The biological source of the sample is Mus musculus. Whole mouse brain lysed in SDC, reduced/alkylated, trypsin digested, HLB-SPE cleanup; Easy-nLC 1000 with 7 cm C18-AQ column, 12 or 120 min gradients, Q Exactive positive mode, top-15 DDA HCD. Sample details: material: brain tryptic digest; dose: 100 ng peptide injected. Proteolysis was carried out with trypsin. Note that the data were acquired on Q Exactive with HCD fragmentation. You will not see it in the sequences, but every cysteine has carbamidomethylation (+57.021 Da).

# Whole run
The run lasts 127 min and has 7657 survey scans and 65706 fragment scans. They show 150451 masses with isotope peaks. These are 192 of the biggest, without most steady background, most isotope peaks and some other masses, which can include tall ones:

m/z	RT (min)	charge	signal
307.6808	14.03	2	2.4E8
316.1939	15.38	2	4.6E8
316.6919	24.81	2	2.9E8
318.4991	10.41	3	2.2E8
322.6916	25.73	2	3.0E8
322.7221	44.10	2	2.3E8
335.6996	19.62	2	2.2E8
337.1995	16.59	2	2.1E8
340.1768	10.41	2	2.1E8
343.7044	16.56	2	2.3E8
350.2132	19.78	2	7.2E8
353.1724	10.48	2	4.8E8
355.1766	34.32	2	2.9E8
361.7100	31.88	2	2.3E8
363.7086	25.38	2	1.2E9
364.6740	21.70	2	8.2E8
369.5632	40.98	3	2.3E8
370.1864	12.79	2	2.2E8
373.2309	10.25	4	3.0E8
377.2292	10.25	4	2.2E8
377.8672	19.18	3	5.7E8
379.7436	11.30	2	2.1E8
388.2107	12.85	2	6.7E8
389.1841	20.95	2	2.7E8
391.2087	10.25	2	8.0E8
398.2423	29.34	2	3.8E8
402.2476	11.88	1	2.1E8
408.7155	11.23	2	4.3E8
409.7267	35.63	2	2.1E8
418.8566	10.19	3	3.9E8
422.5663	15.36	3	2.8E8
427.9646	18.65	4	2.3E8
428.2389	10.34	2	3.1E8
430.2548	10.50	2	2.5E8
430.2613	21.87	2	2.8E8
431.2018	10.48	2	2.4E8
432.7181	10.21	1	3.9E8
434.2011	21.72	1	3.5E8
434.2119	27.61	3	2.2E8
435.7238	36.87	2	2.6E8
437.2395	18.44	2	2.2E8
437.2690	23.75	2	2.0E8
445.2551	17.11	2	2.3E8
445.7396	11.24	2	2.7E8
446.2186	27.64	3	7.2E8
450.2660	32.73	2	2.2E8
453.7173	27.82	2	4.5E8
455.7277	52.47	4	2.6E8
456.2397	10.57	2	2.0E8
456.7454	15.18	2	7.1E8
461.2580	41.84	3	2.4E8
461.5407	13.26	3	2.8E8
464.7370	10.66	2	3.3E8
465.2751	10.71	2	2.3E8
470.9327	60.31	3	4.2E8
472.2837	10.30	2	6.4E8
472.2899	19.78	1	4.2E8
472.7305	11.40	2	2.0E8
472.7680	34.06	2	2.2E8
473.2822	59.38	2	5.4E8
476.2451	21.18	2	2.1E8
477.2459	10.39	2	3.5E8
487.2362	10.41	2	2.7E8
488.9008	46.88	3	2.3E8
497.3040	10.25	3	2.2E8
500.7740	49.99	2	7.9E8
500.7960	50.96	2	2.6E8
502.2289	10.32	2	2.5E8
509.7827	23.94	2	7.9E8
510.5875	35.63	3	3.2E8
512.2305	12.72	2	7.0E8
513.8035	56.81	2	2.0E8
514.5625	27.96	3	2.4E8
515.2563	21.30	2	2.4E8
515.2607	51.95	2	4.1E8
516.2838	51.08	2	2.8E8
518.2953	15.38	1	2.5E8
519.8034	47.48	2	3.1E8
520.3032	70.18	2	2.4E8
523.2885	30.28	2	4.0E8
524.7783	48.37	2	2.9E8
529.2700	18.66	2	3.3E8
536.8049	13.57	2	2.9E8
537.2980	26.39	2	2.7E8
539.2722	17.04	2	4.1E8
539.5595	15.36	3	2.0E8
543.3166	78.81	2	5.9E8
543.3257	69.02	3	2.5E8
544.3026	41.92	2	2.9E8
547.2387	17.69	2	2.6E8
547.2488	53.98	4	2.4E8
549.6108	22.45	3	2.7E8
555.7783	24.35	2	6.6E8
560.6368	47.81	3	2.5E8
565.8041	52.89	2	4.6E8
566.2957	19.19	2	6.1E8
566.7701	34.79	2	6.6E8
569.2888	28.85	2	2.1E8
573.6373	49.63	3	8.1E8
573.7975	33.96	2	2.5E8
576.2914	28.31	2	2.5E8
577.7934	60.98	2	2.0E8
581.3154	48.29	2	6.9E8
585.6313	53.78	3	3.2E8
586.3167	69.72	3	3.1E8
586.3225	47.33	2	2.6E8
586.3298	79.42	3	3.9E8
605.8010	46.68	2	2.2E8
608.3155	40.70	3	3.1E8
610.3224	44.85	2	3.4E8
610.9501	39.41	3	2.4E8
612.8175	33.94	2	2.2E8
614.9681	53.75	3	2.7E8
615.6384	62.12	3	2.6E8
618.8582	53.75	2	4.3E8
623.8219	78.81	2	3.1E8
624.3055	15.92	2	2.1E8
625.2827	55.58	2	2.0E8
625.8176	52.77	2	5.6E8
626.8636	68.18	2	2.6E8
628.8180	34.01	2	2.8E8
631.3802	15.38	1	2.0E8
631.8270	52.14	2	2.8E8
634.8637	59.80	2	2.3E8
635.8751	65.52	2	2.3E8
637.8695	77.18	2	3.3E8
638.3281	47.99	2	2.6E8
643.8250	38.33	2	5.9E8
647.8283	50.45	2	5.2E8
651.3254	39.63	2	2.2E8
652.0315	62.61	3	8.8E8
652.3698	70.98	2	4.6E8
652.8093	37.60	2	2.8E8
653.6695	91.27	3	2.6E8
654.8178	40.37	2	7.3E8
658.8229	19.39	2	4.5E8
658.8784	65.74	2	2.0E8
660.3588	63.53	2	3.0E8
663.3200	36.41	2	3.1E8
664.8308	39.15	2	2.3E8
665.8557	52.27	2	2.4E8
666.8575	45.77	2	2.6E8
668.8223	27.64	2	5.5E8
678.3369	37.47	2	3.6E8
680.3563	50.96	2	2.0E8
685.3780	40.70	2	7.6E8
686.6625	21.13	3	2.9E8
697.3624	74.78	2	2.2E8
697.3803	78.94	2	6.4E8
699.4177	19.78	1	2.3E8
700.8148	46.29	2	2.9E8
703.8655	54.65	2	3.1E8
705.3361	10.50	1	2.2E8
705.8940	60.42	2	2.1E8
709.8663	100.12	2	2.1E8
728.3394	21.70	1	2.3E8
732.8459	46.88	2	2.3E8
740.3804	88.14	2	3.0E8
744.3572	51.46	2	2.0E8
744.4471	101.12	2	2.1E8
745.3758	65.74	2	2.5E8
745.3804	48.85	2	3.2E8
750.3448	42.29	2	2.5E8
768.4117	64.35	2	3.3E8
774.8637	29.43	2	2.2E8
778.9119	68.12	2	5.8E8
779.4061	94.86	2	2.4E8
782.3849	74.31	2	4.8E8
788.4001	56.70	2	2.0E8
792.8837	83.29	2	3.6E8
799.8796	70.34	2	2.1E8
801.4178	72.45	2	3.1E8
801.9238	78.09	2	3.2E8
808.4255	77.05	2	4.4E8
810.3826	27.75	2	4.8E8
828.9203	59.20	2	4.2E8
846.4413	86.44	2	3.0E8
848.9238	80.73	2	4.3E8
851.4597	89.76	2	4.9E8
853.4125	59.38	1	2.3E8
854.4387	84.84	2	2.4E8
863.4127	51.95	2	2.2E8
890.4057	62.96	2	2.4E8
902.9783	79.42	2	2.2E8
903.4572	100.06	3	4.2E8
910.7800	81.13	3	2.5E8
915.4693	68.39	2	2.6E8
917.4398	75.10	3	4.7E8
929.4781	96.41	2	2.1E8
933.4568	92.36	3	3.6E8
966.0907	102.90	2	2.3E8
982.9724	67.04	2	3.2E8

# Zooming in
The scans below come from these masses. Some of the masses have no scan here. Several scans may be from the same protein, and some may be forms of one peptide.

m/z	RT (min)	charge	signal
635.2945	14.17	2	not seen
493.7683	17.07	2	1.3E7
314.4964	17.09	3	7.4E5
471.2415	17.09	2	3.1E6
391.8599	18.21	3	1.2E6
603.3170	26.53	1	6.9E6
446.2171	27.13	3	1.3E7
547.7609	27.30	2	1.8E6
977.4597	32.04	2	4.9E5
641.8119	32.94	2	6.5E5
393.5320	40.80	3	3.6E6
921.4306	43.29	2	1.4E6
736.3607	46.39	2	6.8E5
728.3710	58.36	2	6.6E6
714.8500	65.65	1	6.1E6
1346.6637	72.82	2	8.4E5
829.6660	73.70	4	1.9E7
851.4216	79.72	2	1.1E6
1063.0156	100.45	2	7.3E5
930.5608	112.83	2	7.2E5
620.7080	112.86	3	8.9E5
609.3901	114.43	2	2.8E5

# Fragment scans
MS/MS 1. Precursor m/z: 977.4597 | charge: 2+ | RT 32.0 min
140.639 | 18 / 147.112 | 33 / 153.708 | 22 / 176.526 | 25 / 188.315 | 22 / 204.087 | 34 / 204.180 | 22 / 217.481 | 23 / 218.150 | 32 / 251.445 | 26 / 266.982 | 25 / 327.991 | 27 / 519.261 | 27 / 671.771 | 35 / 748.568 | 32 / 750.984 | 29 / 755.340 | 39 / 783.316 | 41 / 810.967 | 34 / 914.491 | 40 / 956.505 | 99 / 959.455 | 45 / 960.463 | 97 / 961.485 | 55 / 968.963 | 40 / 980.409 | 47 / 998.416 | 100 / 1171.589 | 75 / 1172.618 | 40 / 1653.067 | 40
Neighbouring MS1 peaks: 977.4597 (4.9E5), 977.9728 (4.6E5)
Best hit: ISEDSNHGSAPPSLASDAAK (tentative)
What each peak is: 998.416 b10; 956.505 y10; 1171.589 y13; 980.409 b10-H2O; 783.316 b7; 147.112 y1; 218.150 y2

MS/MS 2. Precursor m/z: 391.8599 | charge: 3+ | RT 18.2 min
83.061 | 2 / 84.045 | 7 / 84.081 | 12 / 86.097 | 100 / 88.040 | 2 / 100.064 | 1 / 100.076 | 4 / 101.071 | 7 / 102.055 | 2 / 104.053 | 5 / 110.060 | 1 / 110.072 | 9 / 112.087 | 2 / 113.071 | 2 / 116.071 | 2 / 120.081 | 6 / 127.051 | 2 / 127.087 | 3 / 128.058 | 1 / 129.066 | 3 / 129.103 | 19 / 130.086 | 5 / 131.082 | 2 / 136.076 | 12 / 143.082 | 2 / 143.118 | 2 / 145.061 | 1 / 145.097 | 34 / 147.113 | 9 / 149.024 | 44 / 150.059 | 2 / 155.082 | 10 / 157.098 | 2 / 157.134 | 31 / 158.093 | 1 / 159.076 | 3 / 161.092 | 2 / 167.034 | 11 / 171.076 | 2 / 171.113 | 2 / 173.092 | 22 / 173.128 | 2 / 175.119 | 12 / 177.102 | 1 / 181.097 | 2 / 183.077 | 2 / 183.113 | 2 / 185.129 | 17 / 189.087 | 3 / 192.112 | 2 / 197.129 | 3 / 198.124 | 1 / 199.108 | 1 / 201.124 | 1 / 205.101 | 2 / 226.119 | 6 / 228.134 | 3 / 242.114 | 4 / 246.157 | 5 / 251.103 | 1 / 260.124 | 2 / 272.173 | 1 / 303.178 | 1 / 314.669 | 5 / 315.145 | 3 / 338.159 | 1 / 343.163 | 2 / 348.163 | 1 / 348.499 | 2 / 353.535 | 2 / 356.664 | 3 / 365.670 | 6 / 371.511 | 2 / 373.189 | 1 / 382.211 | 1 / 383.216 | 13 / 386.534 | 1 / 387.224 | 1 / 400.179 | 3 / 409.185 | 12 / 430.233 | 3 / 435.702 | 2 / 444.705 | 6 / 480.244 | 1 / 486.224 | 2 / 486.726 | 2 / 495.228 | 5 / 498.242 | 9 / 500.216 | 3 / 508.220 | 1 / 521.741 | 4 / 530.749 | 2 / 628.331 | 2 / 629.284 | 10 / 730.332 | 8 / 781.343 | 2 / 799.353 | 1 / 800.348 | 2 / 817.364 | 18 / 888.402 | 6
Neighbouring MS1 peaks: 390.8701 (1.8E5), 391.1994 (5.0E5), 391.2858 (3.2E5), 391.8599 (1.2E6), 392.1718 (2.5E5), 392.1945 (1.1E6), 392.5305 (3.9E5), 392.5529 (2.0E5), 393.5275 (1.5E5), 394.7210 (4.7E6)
Best hit: LATASTMDHAR (firm)
What each peak is: 86.097 immonium L/I; 145.097 int. AT-CO; 157.134 a2; 173.092 int. AT; 817.364 y7; 185.129 b2; 383.216 y3; 175.119 y1; 409.185 y7^2; 155.082 int. AT-H2O; 629.284 y5; 498.242 y4; 110.072 immonium H; 730.332 y6; 365.670 y6^2; 444.705 y8^2; 888.402 y8; 246.157 y2; 104.053 immonium M; 495.228 y9^2; 521.741 y10-H2O^2; 242.114 int. TAS-H2O; 400.179 y7-H2O^2; 315.145 y5^2; 189.087 int. ST; 356.664 y6-H2O^2; 159.076 int. AS; 112.087 immonium R-NH3; 260.124 int. TAS; 171.076 int. ST-H2O; 192.112 y3^2; 435.702 y8-H2O^2; 486.726 y9-H2O^2 M+1; 131.082 int. AS-CO; 88.040 immonium D; 486.224 y9-H2O^2; 530.749 y10^2; 161.092 int. ST-CO; 799.353 y7-H2O; 158.093 y1-NH3

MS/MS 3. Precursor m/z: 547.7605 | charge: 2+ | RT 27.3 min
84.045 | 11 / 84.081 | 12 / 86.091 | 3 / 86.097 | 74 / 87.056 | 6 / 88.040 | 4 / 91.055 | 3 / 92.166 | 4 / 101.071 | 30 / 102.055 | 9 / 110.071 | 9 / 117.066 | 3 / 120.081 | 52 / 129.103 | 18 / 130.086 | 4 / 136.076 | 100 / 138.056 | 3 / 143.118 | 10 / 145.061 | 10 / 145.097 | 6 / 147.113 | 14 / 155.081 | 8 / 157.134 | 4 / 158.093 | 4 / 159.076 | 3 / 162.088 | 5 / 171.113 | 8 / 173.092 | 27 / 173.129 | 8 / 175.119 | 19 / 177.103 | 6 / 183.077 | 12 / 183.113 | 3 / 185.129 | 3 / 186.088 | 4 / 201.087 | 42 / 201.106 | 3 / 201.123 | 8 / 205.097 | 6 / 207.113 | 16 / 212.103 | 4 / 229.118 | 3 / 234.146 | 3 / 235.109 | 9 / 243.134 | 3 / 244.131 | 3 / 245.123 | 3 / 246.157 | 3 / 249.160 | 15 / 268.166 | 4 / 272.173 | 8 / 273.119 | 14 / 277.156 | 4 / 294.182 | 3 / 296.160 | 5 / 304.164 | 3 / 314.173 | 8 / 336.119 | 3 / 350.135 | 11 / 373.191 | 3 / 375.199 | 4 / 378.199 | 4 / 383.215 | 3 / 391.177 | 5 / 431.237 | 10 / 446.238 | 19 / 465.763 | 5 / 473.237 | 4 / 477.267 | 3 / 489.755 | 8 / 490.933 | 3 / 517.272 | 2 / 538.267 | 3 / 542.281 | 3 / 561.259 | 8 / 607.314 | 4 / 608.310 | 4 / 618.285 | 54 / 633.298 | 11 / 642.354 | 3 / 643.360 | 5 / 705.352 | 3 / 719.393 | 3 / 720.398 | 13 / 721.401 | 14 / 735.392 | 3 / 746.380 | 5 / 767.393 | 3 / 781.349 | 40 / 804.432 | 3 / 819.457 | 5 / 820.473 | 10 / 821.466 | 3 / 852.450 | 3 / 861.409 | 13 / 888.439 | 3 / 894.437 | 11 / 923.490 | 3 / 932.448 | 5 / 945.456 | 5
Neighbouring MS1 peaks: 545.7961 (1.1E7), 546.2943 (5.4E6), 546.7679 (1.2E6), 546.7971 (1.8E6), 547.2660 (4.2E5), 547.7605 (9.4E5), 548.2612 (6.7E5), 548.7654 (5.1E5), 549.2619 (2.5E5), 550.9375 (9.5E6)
Best hit: EALYGDAAER (firm)
What each peak is: 136.076 immonium Y; 86.097 immonium L/I; 618.285 y6; 201.087 b2; 781.349 y7; 173.092 a2; 175.119 y1; 446.238 y4; 249.160 int. LY-CO; 183.077 b2-H2O; 894.437 y8; 84.045 immonium E-H2O; 102.055 a1; 314.173 b3; 561.259 y5; 296.160 b3-H2O; 391.177 y7^2; 88.040 immonium D; 375.199 y3; 277.156 int. LY; 158.093 y1-NH3; 157.134 int. AL-CO; 185.129 int. AL; 304.164 y2; 336.119 int. YGD

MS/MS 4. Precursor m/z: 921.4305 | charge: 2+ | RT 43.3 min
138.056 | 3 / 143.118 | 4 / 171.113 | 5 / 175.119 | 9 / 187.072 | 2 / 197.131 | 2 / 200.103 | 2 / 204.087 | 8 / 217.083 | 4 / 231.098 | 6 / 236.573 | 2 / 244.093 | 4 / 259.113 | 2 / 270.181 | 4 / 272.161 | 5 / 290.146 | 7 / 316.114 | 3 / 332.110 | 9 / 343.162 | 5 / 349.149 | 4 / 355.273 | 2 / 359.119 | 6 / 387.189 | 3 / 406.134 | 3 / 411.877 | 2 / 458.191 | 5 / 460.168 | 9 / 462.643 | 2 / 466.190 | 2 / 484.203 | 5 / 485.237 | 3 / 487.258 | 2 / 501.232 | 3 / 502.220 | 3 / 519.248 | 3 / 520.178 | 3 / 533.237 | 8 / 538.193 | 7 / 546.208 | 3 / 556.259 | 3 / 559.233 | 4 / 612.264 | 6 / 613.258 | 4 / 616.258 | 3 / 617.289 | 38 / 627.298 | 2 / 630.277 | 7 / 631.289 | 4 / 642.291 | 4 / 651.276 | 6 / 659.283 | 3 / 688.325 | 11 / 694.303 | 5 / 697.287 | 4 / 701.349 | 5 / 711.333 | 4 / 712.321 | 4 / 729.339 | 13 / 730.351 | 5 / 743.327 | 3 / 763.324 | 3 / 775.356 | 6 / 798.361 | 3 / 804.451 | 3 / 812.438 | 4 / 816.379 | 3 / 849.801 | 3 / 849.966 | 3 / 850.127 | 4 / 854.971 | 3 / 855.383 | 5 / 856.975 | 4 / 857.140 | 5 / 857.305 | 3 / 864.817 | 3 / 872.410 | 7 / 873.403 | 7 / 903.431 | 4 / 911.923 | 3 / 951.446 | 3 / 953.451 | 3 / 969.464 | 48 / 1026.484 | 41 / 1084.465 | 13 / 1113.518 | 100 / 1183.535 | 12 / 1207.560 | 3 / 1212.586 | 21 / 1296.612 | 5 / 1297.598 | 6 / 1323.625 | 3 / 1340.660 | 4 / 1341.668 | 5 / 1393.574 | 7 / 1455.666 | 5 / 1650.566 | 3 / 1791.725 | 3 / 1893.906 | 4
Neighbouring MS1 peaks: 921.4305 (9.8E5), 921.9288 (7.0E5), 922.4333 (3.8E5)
Best hit: GLTDDQVSGPPSAPTEDR (firm)
What each peak is: 1113.518 y11; 969.464 y9; 1026.484 y10; 617.289 y5; 1212.586 y12; 729.339 b7; 688.325 y6; 175.119 y1; 332.110 int. TDD; 460.168 int. TDDQ; 873.403 b9; 630.277 b6; 872.410 y8; 290.146 y2; 775.356 y7; 359.119 int. DDQ; 612.264 b6-H2O; 231.098 int. TE; 171.113 b2; 343.162 int. DQV; 484.203 b5-H2O; 701.349 a7; 272.161 b3; 855.383 b9-H2O; 1455.666 y14; 1341.668 y13 M+1; 458.191 int. DDQV; 244.093 int. DQ; 143.118 a2; 1340.660 y13; 711.333 b7-H2O; 217.083 int. TD; 712.321 b7-NH3; 387.189 b4; 502.220 b5; 1207.560 b13-H2O; 1323.625 y13-NH3; 485.237 y9^2; 816.379 b8; 798.361 b8-H2O; 951.446 y9-H2O

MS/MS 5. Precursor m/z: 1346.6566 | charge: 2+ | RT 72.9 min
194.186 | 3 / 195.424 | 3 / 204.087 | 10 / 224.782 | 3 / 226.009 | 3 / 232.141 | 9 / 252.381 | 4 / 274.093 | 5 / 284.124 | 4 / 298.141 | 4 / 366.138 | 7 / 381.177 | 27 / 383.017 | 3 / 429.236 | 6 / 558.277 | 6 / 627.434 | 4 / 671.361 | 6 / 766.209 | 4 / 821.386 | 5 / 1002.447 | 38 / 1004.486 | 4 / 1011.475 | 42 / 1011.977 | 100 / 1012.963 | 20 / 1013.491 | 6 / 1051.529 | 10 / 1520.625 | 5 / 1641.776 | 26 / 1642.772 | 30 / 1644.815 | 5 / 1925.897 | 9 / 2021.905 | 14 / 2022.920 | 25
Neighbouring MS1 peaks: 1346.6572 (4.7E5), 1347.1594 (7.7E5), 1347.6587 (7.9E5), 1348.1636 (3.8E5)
Best hit: LLDSLEPPGEPGPSTSIPENDTVDGR (tentative)
What each peak is: 1011.977 y20^2 M+1; 1011.475 y20^2; 1002.447 y9; 1642.772 y16 M+1; 381.177 int. EPPG; 1641.776 y16; 1051.529 b10; 232.141 y2; 429.236 b4; 671.361 b6; 821.386 y16^2; 284.124 int. PGE

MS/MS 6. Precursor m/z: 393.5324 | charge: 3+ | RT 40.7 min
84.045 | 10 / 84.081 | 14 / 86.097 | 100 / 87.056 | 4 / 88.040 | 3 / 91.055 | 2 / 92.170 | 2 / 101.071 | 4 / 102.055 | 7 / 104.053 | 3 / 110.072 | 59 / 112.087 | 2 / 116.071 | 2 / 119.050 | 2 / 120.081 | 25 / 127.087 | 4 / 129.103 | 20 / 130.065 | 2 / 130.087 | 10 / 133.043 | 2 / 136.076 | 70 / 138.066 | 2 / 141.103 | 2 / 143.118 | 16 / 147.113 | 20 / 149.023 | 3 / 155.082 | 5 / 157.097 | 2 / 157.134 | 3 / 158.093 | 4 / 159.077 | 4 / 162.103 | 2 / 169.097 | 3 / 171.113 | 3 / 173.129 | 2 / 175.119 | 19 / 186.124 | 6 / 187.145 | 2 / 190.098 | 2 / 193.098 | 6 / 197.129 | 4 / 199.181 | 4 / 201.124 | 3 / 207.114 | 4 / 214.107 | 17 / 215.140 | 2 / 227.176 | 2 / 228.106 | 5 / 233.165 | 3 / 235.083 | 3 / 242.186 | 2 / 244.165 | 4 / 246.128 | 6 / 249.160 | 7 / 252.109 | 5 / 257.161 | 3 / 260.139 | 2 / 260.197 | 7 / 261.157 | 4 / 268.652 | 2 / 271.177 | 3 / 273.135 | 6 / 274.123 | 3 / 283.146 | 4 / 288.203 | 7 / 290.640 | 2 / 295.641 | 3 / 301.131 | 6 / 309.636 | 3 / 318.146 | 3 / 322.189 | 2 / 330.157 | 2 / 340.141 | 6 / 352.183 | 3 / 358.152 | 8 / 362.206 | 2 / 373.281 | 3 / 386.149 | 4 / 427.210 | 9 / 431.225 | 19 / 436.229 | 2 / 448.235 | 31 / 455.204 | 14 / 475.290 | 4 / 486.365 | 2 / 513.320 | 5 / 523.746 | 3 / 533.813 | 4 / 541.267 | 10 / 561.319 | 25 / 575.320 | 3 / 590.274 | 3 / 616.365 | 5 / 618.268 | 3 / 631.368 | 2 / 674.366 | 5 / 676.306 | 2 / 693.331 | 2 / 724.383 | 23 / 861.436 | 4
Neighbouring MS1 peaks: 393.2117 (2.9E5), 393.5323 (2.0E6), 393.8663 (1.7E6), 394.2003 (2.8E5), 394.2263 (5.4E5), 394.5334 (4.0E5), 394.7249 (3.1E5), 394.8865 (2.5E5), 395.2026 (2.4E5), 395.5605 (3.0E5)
Best hit: PGYHYICLR (firm)
What each peak is: 86.097 immonium L/I; 136.076 immonium Y; 110.072 immonium H; 448.235 y3; 561.319 y4; 724.383 y5; 431.225 y6^2; 175.119 y1; 455.204 b4; 541.267 y8^2; 427.210 a4; 358.152 int. GYH; 288.203 y2; 246.128 int. IC-CO; 273.135 int. YH-CO; 301.131 int. YH; 228.106 b4^2; 155.082 b2; 127.087 a2; 158.093 y1-NH3; 861.436 y6; 309.636 b5^2; 618.268 b5; 271.177 y2-NH3; 274.123 int. IC; 590.274 a5; 318.146 b3; 112.087 immonium R-NH3; 133.043 immonium C(cam)

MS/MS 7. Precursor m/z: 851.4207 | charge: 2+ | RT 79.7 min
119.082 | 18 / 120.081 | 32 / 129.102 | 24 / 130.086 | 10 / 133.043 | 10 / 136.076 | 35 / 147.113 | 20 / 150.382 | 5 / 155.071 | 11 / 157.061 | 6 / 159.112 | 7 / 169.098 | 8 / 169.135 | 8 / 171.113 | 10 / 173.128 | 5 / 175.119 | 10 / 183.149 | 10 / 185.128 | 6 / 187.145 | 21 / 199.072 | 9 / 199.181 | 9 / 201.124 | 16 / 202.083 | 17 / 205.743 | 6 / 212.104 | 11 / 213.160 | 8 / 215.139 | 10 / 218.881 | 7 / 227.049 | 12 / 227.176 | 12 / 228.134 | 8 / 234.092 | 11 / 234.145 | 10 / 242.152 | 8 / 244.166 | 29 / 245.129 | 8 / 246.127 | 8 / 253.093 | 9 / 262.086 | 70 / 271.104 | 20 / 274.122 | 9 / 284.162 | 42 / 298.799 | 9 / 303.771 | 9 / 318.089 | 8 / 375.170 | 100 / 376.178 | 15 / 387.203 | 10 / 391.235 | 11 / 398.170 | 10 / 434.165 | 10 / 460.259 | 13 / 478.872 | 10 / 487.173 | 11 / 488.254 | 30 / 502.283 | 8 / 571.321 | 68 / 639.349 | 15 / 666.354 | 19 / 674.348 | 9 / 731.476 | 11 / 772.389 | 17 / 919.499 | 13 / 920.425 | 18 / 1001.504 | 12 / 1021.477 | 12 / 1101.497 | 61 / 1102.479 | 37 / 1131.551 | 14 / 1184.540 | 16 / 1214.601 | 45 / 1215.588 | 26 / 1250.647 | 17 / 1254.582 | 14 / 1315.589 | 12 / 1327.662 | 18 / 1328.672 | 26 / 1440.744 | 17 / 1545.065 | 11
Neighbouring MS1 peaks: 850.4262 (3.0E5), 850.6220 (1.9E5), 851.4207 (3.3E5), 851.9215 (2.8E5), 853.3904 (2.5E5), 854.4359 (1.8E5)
Best hit: TCLLICYTTNAFPK (firm)
What each peak is: 375.170 b3; 262.086 b2; 1101.497 y9; 1214.601 y10; 136.076 immonium Y; 120.081 immonium F; 488.254 b4; 244.166 y2; 1328.672 y11 M+1; 129.102 y1-H2O; 147.113 y1; 1327.662 y11; 1440.744 y12; 460.259 a4; 234.092 a2; 391.235 y3; 130.086 y1-NH3; 133.043 immonium C(cam)

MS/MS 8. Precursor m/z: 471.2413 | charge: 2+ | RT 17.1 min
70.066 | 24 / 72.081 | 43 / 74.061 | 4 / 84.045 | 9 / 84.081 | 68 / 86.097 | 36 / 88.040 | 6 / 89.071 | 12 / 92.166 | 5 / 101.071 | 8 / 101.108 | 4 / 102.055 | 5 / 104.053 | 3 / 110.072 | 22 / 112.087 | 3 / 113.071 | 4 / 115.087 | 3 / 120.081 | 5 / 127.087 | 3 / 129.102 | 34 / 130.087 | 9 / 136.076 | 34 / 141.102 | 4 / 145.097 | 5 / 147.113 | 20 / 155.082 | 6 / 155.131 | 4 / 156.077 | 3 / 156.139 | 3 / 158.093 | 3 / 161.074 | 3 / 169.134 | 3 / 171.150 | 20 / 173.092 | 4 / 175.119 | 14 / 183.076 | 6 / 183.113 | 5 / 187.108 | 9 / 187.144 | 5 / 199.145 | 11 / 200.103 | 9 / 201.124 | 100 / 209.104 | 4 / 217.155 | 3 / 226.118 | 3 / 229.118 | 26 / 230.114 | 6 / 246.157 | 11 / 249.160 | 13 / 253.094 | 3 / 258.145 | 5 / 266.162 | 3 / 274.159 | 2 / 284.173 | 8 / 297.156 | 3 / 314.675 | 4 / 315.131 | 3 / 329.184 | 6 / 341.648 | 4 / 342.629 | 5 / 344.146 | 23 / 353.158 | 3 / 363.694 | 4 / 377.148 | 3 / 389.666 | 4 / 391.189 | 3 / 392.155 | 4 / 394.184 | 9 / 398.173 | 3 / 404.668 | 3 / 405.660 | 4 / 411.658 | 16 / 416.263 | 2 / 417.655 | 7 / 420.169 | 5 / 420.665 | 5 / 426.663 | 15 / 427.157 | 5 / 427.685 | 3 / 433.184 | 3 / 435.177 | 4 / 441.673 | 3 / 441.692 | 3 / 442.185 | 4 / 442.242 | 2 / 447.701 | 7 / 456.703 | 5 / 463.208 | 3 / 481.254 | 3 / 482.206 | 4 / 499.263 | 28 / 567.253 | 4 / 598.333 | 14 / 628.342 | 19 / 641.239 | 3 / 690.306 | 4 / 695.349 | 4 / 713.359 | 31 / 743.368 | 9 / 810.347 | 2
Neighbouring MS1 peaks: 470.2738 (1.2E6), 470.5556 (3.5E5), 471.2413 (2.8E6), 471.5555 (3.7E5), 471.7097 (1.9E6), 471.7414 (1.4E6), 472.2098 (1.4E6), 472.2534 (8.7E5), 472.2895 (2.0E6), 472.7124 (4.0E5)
Best hit: DLDVGGTHK (firm)
What each peak is: 201.124 a2; 84.081 immonium K-NH3; 72.081 immonium V; 86.097 immonium L/I; 129.102 y1-H2O; 713.359 y7; 499.263 y5; 229.118 b2; 344.146 b3; 110.072 immonium H; 147.113 y1; 598.333 y6; 130.087 y1-NH3; 284.173 y2; 88.040 a1; 74.061 immonium T; 101.108 immonium K; 695.349 y7-H2O; 353.158 int. GGTH; 481.254 y5-H2O; 266.162 y2-H2O; 442.242 y4

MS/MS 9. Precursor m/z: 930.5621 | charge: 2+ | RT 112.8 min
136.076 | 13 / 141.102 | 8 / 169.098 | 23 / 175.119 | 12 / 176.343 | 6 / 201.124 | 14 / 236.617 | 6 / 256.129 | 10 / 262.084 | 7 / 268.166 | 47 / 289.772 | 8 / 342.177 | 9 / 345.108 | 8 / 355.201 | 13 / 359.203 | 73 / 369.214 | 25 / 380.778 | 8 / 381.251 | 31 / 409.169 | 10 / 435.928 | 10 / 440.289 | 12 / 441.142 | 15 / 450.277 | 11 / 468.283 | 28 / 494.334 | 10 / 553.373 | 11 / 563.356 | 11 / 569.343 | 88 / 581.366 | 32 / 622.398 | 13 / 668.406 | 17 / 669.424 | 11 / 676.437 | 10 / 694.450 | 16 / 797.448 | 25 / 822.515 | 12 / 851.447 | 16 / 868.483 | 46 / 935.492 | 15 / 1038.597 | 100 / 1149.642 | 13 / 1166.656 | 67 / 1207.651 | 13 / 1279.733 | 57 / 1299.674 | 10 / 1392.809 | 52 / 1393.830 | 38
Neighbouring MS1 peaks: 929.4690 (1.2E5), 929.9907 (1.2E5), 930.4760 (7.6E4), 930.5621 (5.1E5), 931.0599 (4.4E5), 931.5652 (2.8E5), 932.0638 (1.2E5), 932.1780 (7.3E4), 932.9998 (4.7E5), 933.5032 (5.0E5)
Best hit: LSPAVLLQGLAEVPIPSR (firm)
What each peak is: 1038.597 y10; 569.343 y5; 359.203 y3; 1166.656 y11; 1279.733 y12; 1392.809 y13; 268.166 int. PAV; 868.483 y8; 581.366 b6; 381.251 int. PAVL; 468.283 b5; 369.214 b4; 797.448 y7; 169.098 int. PA; 668.406 y6; 851.447 y8-NH3; 694.450 b7; 201.124 b2; 355.201 int. SPAV; 1149.642 y11-NH3; 175.119 y1; 822.515 b8; 440.289 a5; 563.356 b6-H2O; 553.373 a6; 450.277 b5-H2O; 256.129 int. SPA; 676.437 b7-H2O; 494.334 int. PAVLL; 342.177 y3-NH3; 141.102 int. PA-CO

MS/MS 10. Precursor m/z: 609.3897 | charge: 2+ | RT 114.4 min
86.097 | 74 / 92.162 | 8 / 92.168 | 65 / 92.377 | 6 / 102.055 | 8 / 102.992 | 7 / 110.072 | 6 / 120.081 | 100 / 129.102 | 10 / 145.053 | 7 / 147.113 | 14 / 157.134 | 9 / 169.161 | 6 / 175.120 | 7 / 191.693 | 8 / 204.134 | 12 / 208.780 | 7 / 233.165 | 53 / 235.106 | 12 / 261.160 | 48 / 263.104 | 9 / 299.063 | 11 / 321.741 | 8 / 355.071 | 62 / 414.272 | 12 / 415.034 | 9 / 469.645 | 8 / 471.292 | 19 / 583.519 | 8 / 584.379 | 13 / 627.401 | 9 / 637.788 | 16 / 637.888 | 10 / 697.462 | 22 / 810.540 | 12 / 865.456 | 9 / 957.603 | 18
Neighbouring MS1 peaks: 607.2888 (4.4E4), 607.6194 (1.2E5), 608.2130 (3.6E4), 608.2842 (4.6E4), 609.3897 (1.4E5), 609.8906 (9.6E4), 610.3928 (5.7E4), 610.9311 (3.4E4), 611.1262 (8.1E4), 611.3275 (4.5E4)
Best hit: FLFILLGPLGK (firm)
What each peak is: 120.081 immonium F; 86.097 immonium L/I; 233.165 a2; 261.160 b2; 697.462 y7; 471.292 y5; 147.113 y1; 584.379 y6; 810.540 y8; 414.272 y4; 204.134 y2; 129.102 y1-H2O

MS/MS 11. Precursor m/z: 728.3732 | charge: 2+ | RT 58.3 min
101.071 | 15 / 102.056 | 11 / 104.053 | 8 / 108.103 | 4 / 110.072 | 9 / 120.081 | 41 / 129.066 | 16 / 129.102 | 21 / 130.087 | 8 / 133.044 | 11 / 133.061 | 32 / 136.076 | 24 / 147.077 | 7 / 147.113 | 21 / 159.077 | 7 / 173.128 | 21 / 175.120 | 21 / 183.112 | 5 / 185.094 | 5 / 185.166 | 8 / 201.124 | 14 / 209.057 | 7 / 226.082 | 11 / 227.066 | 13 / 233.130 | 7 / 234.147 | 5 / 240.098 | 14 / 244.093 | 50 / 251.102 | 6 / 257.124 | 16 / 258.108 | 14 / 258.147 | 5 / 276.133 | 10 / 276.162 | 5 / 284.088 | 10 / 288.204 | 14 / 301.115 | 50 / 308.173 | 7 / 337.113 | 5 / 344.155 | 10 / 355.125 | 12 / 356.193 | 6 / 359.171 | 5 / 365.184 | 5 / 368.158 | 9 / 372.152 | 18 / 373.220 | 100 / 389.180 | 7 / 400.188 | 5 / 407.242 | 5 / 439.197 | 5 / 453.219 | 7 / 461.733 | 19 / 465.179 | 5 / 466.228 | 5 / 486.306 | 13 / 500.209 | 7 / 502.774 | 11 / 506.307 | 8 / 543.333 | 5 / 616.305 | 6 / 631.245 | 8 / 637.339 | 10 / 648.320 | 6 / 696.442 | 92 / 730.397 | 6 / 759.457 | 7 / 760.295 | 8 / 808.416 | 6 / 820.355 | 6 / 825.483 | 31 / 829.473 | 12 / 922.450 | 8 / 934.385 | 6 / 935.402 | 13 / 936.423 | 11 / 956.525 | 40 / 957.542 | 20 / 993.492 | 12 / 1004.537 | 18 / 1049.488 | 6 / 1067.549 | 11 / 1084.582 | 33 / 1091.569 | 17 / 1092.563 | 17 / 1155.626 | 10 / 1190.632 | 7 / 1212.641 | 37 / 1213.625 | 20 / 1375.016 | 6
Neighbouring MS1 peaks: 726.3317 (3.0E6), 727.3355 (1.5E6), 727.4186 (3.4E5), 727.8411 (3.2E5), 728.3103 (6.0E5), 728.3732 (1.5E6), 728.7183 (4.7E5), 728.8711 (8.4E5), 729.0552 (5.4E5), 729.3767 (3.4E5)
Best hit: DQGAQMEPLLPTR (firm)
What each peak is: 373.220 y3; 696.442 y6; 244.093 b2; 301.115 b3; 956.525 y8; 1212.641 y11; 1084.582 y9; 825.483 y7; 175.120 y1; 372.152 b4; 257.124 int. QGA; 129.066 int. GA; 101.071 immonium Q; 227.066 b2-NH3; 486.306 y4; 355.125 b4-NH3; 1067.549 y9-NH3; 102.056 immonium E; 226.082 b2-H2O; 284.088 b3-NH3; 344.155 a4; 1155.626 y10; 104.053 immonium M; 760.295 b7; 500.209 b5; 356.193 y3-NH3

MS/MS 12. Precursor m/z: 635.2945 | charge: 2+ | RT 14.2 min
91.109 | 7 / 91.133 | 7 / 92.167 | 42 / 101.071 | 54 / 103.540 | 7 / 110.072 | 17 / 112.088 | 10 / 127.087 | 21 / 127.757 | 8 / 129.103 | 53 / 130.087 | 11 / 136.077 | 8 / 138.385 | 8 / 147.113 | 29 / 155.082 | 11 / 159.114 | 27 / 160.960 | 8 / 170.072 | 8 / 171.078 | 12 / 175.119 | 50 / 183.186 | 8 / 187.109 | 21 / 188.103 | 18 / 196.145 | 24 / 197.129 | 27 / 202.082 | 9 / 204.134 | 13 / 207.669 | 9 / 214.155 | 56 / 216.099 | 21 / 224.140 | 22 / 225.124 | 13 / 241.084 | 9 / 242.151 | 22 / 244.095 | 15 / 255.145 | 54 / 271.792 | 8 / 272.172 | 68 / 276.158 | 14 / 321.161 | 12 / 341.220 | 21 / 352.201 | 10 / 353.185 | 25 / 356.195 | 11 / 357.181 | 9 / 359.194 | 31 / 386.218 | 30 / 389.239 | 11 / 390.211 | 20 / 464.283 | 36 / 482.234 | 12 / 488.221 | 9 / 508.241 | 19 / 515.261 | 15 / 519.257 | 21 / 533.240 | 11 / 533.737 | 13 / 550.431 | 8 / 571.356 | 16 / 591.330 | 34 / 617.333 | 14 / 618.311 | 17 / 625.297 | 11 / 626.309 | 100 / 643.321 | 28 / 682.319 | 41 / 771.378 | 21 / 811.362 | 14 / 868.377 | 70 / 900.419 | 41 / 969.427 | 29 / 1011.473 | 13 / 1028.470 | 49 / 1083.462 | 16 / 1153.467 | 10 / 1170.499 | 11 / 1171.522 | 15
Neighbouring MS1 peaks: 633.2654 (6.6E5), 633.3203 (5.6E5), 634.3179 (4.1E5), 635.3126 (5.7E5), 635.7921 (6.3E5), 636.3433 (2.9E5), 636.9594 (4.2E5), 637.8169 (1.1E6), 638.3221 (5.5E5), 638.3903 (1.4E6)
Best hit: VSNTGEYESQR (firm)
What each peak is: 868.377 y7; 101.071 immonium Q; 175.119 y1; 682.319 y5; 969.427 y8; 159.114 a2; 519.257 y4; 187.109 b2; 390.211 y3; 1083.462 y9; 811.362 y6; 533.240 y9-H2O^2; 1170.499 y10; 112.088 immonium R-NH3; 1153.467 y10-NH3; 136.077 immonium Y

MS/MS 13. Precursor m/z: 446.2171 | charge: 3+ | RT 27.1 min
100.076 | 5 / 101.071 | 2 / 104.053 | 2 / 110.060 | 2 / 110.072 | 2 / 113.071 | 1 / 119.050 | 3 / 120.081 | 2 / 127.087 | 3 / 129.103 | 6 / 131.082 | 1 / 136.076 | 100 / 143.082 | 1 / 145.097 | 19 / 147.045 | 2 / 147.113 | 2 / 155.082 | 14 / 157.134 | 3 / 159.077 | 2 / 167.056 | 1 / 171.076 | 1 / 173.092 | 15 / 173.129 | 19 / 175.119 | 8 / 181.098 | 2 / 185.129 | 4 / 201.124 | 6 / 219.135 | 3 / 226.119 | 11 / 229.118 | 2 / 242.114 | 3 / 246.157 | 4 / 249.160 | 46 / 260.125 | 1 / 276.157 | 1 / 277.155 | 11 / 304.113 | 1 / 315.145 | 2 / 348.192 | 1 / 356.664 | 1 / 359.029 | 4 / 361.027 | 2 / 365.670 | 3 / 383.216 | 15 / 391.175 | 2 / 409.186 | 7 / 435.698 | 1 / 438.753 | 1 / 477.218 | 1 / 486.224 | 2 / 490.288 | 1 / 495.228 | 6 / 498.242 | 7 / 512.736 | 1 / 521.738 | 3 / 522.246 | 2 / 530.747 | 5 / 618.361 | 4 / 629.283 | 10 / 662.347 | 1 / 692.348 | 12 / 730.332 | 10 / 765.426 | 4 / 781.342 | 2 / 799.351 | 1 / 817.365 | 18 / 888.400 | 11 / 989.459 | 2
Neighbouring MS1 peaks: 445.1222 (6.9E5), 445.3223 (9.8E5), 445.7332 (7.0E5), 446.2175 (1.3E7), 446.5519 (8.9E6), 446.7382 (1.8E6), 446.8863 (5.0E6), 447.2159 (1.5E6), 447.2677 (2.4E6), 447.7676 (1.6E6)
Compared with scan 2, this peptide measures about 163.07 Da heavier. The peaks in common include that scan's y5^2, y6, y6^2, y7, y7^2, y8, y9^2 and y10^2. Moved by the same mass: that scan's b2 to 348.192 (b3 here).
Best hit: YLATASTMDHAR (firm)
What each peak is: 136.076 immonium Y; 249.160 a2; 145.097 int. AT-CO; 817.365 y7; 173.092 int. AT; 383.216 y3; 155.082 int. AT-H2O; 277.155 b2; 888.400 y8; 730.332 y6; 629.283 y5; 175.119 y1; 409.186 y7^2; 498.242 y4; 495.228 y9^2; 530.747 y10^2; 246.157 y2; 185.129 int. LA; 365.670 y6^2; 157.134 int. LA-CO; 521.738 y10-H2O^2; 242.114 int. TAS-H2O; 104.053 immonium M; 110.072 immonium H; 315.145 y5^2; 486.224 y9-H2O^2; 159.077 int. AS; 435.698 y8-H2O^2; 260.125 int. TAS; 356.664 y6-H2O^2; 348.192 b3; 799.351 y7-H2O; 131.082 int. AS-CO

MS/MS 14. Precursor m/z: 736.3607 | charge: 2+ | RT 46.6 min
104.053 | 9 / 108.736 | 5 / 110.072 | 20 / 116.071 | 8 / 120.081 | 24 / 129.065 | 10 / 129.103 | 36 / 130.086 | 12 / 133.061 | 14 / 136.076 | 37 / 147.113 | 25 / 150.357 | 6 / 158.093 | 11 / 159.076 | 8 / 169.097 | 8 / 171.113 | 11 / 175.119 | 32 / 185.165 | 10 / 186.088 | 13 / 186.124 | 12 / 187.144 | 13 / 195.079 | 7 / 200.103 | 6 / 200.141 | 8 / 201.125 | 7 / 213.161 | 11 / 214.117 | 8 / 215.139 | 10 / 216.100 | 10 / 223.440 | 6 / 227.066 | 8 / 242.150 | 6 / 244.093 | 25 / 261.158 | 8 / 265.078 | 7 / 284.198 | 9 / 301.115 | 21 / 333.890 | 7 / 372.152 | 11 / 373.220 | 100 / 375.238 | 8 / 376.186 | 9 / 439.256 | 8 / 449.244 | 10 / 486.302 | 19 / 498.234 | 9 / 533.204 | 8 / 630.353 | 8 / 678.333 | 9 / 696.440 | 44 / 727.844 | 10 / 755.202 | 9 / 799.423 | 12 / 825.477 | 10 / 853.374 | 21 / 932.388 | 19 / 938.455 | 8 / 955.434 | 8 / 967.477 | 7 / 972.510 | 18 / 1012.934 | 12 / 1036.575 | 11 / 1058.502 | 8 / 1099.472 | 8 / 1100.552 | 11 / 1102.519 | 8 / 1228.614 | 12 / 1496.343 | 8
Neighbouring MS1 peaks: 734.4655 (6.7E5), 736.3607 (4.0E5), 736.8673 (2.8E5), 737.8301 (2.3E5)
Against scan 11, this peptide measures about 15.97 Da heavier. The peaks in common include that scan's b2, b3, b4, y1, y3, y4, y6 and y7. Shifted by that mass: that scan's y8 to 972.510.
Best hit: DQGAQM(ox)EPLLPTR (good)
What each peak is: 373.220 y3; 696.440 y6; 175.119 y1; 244.093 b2; 301.115 b3; 486.302 y4; 972.510 y8; 1036.575 y9-CH4SO; 372.152 b4; 158.093 y1-NH3; 216.100 a2; 825.477 y7; 727.844 precursor-NH3^2; 104.053 immonium M; 227.066 b2-NH3

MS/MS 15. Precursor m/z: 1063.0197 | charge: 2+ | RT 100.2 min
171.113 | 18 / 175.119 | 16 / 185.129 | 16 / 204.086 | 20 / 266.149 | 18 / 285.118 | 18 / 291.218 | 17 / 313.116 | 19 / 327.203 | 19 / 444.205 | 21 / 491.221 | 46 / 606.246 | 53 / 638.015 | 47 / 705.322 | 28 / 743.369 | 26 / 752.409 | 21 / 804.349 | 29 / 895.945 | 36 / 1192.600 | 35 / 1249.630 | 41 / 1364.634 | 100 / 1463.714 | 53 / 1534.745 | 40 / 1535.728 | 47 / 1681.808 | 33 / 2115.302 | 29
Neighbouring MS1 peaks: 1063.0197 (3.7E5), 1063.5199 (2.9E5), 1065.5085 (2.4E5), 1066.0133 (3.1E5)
Best hit: no reliable match

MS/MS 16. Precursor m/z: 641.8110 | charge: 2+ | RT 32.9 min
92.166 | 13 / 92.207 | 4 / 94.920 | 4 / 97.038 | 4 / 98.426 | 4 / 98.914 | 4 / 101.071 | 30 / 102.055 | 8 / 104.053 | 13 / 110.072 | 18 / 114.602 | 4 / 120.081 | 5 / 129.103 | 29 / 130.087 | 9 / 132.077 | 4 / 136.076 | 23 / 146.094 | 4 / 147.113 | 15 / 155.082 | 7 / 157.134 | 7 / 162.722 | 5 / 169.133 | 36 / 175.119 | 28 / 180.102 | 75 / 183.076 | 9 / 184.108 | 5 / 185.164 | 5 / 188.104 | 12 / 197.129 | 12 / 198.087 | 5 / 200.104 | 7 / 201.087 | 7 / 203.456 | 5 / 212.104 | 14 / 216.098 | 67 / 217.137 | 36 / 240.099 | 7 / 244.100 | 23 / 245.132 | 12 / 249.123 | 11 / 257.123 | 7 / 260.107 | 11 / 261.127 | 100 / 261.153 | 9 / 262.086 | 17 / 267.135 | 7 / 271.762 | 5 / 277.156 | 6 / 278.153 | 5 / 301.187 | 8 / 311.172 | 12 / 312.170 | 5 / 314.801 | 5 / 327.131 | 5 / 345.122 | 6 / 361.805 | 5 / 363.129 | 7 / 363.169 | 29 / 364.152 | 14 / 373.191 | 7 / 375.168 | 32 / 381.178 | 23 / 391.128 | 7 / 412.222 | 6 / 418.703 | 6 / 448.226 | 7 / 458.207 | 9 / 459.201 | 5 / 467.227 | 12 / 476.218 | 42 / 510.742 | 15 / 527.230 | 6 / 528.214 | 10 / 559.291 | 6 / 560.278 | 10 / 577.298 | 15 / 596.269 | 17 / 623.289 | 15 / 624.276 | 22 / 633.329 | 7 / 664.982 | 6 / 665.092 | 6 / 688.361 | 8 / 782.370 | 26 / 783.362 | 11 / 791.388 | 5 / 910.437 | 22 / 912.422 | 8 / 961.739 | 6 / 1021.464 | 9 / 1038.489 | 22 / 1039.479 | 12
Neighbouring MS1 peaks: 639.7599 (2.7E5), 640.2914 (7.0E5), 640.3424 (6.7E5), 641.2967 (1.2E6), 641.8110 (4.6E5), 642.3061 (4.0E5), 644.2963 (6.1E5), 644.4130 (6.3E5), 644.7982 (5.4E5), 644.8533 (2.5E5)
Best hit: LMQQSVEYER (firm)
What each peak is: 217.137 a2; 101.071 immonium Q; 175.119 y1; 782.370 y6; 136.076 immonium Y; 910.437 y7; 1038.489 y8; 596.269 y4; 510.742 y8-H2O^2; 104.053 immonium M; 245.132 b2; 467.227 y3; 1021.464 y8-NH3; 102.055 immonium E; 373.191 b3

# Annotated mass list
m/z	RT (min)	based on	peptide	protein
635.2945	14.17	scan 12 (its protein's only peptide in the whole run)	VSNTGEYESQR	Pnkd (rests on one peptide)
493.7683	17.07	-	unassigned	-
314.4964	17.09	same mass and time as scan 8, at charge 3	DLDVGGTHK	Dnajb2
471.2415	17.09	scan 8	DLDVGGTHK	Dnajb2
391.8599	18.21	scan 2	LATASTMDHAR	Mbp (or a close relative)
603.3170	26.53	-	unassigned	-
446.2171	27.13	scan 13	YLATASTMDHAR	Mbp (or a close relative)
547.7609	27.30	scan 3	EALYGDAAER	Cacna1a
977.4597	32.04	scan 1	ISEDSNHGSAPPSLASDAAK (uncertain)	Plcb1, if the peptide is right
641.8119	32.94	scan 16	LMQQSVEYER	Tcp11l1
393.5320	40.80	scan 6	PGYHYICLR	Plcb1
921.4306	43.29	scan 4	GLTDDQVSGPPSAPTEDR	Tfg
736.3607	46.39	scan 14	DQGAQM(ox)EPLLPTR	Slc4a10
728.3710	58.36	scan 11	DQGAQMEPLLPTR	Slc4a10
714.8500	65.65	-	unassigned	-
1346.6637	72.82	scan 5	LLDSLEPPGEPGPSTSIPENDTVDGR (uncertain)	Tfg, if the peptide is right
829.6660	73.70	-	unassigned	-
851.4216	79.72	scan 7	TCLLICYTTNAFPK	Rhog
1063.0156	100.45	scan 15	unassigned	-
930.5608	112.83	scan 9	LSPAVLLQGLAEVPIPSR	Slc4a10
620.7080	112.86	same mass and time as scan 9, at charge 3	LSPAVLLQGLAEVPIPSR	Slc4a10
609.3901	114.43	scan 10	FLFILLGPLGK	Slc4a10

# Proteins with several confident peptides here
- Scans 2 and 13: 2 peptides of Isoform 4 of Myelin basic protein (Mbp, P04370-4). These scans cover residues 13-24 of its 195 residues. Each could also come from a close relative.
- Scans 9, 10, 11 and 14: 3 peptides of Sodium-driven chloride bicarbonate exchanger (Slc4a10, Q5DTL9). These scans cover residues 5-17 and 352-380 of its 1118 residues.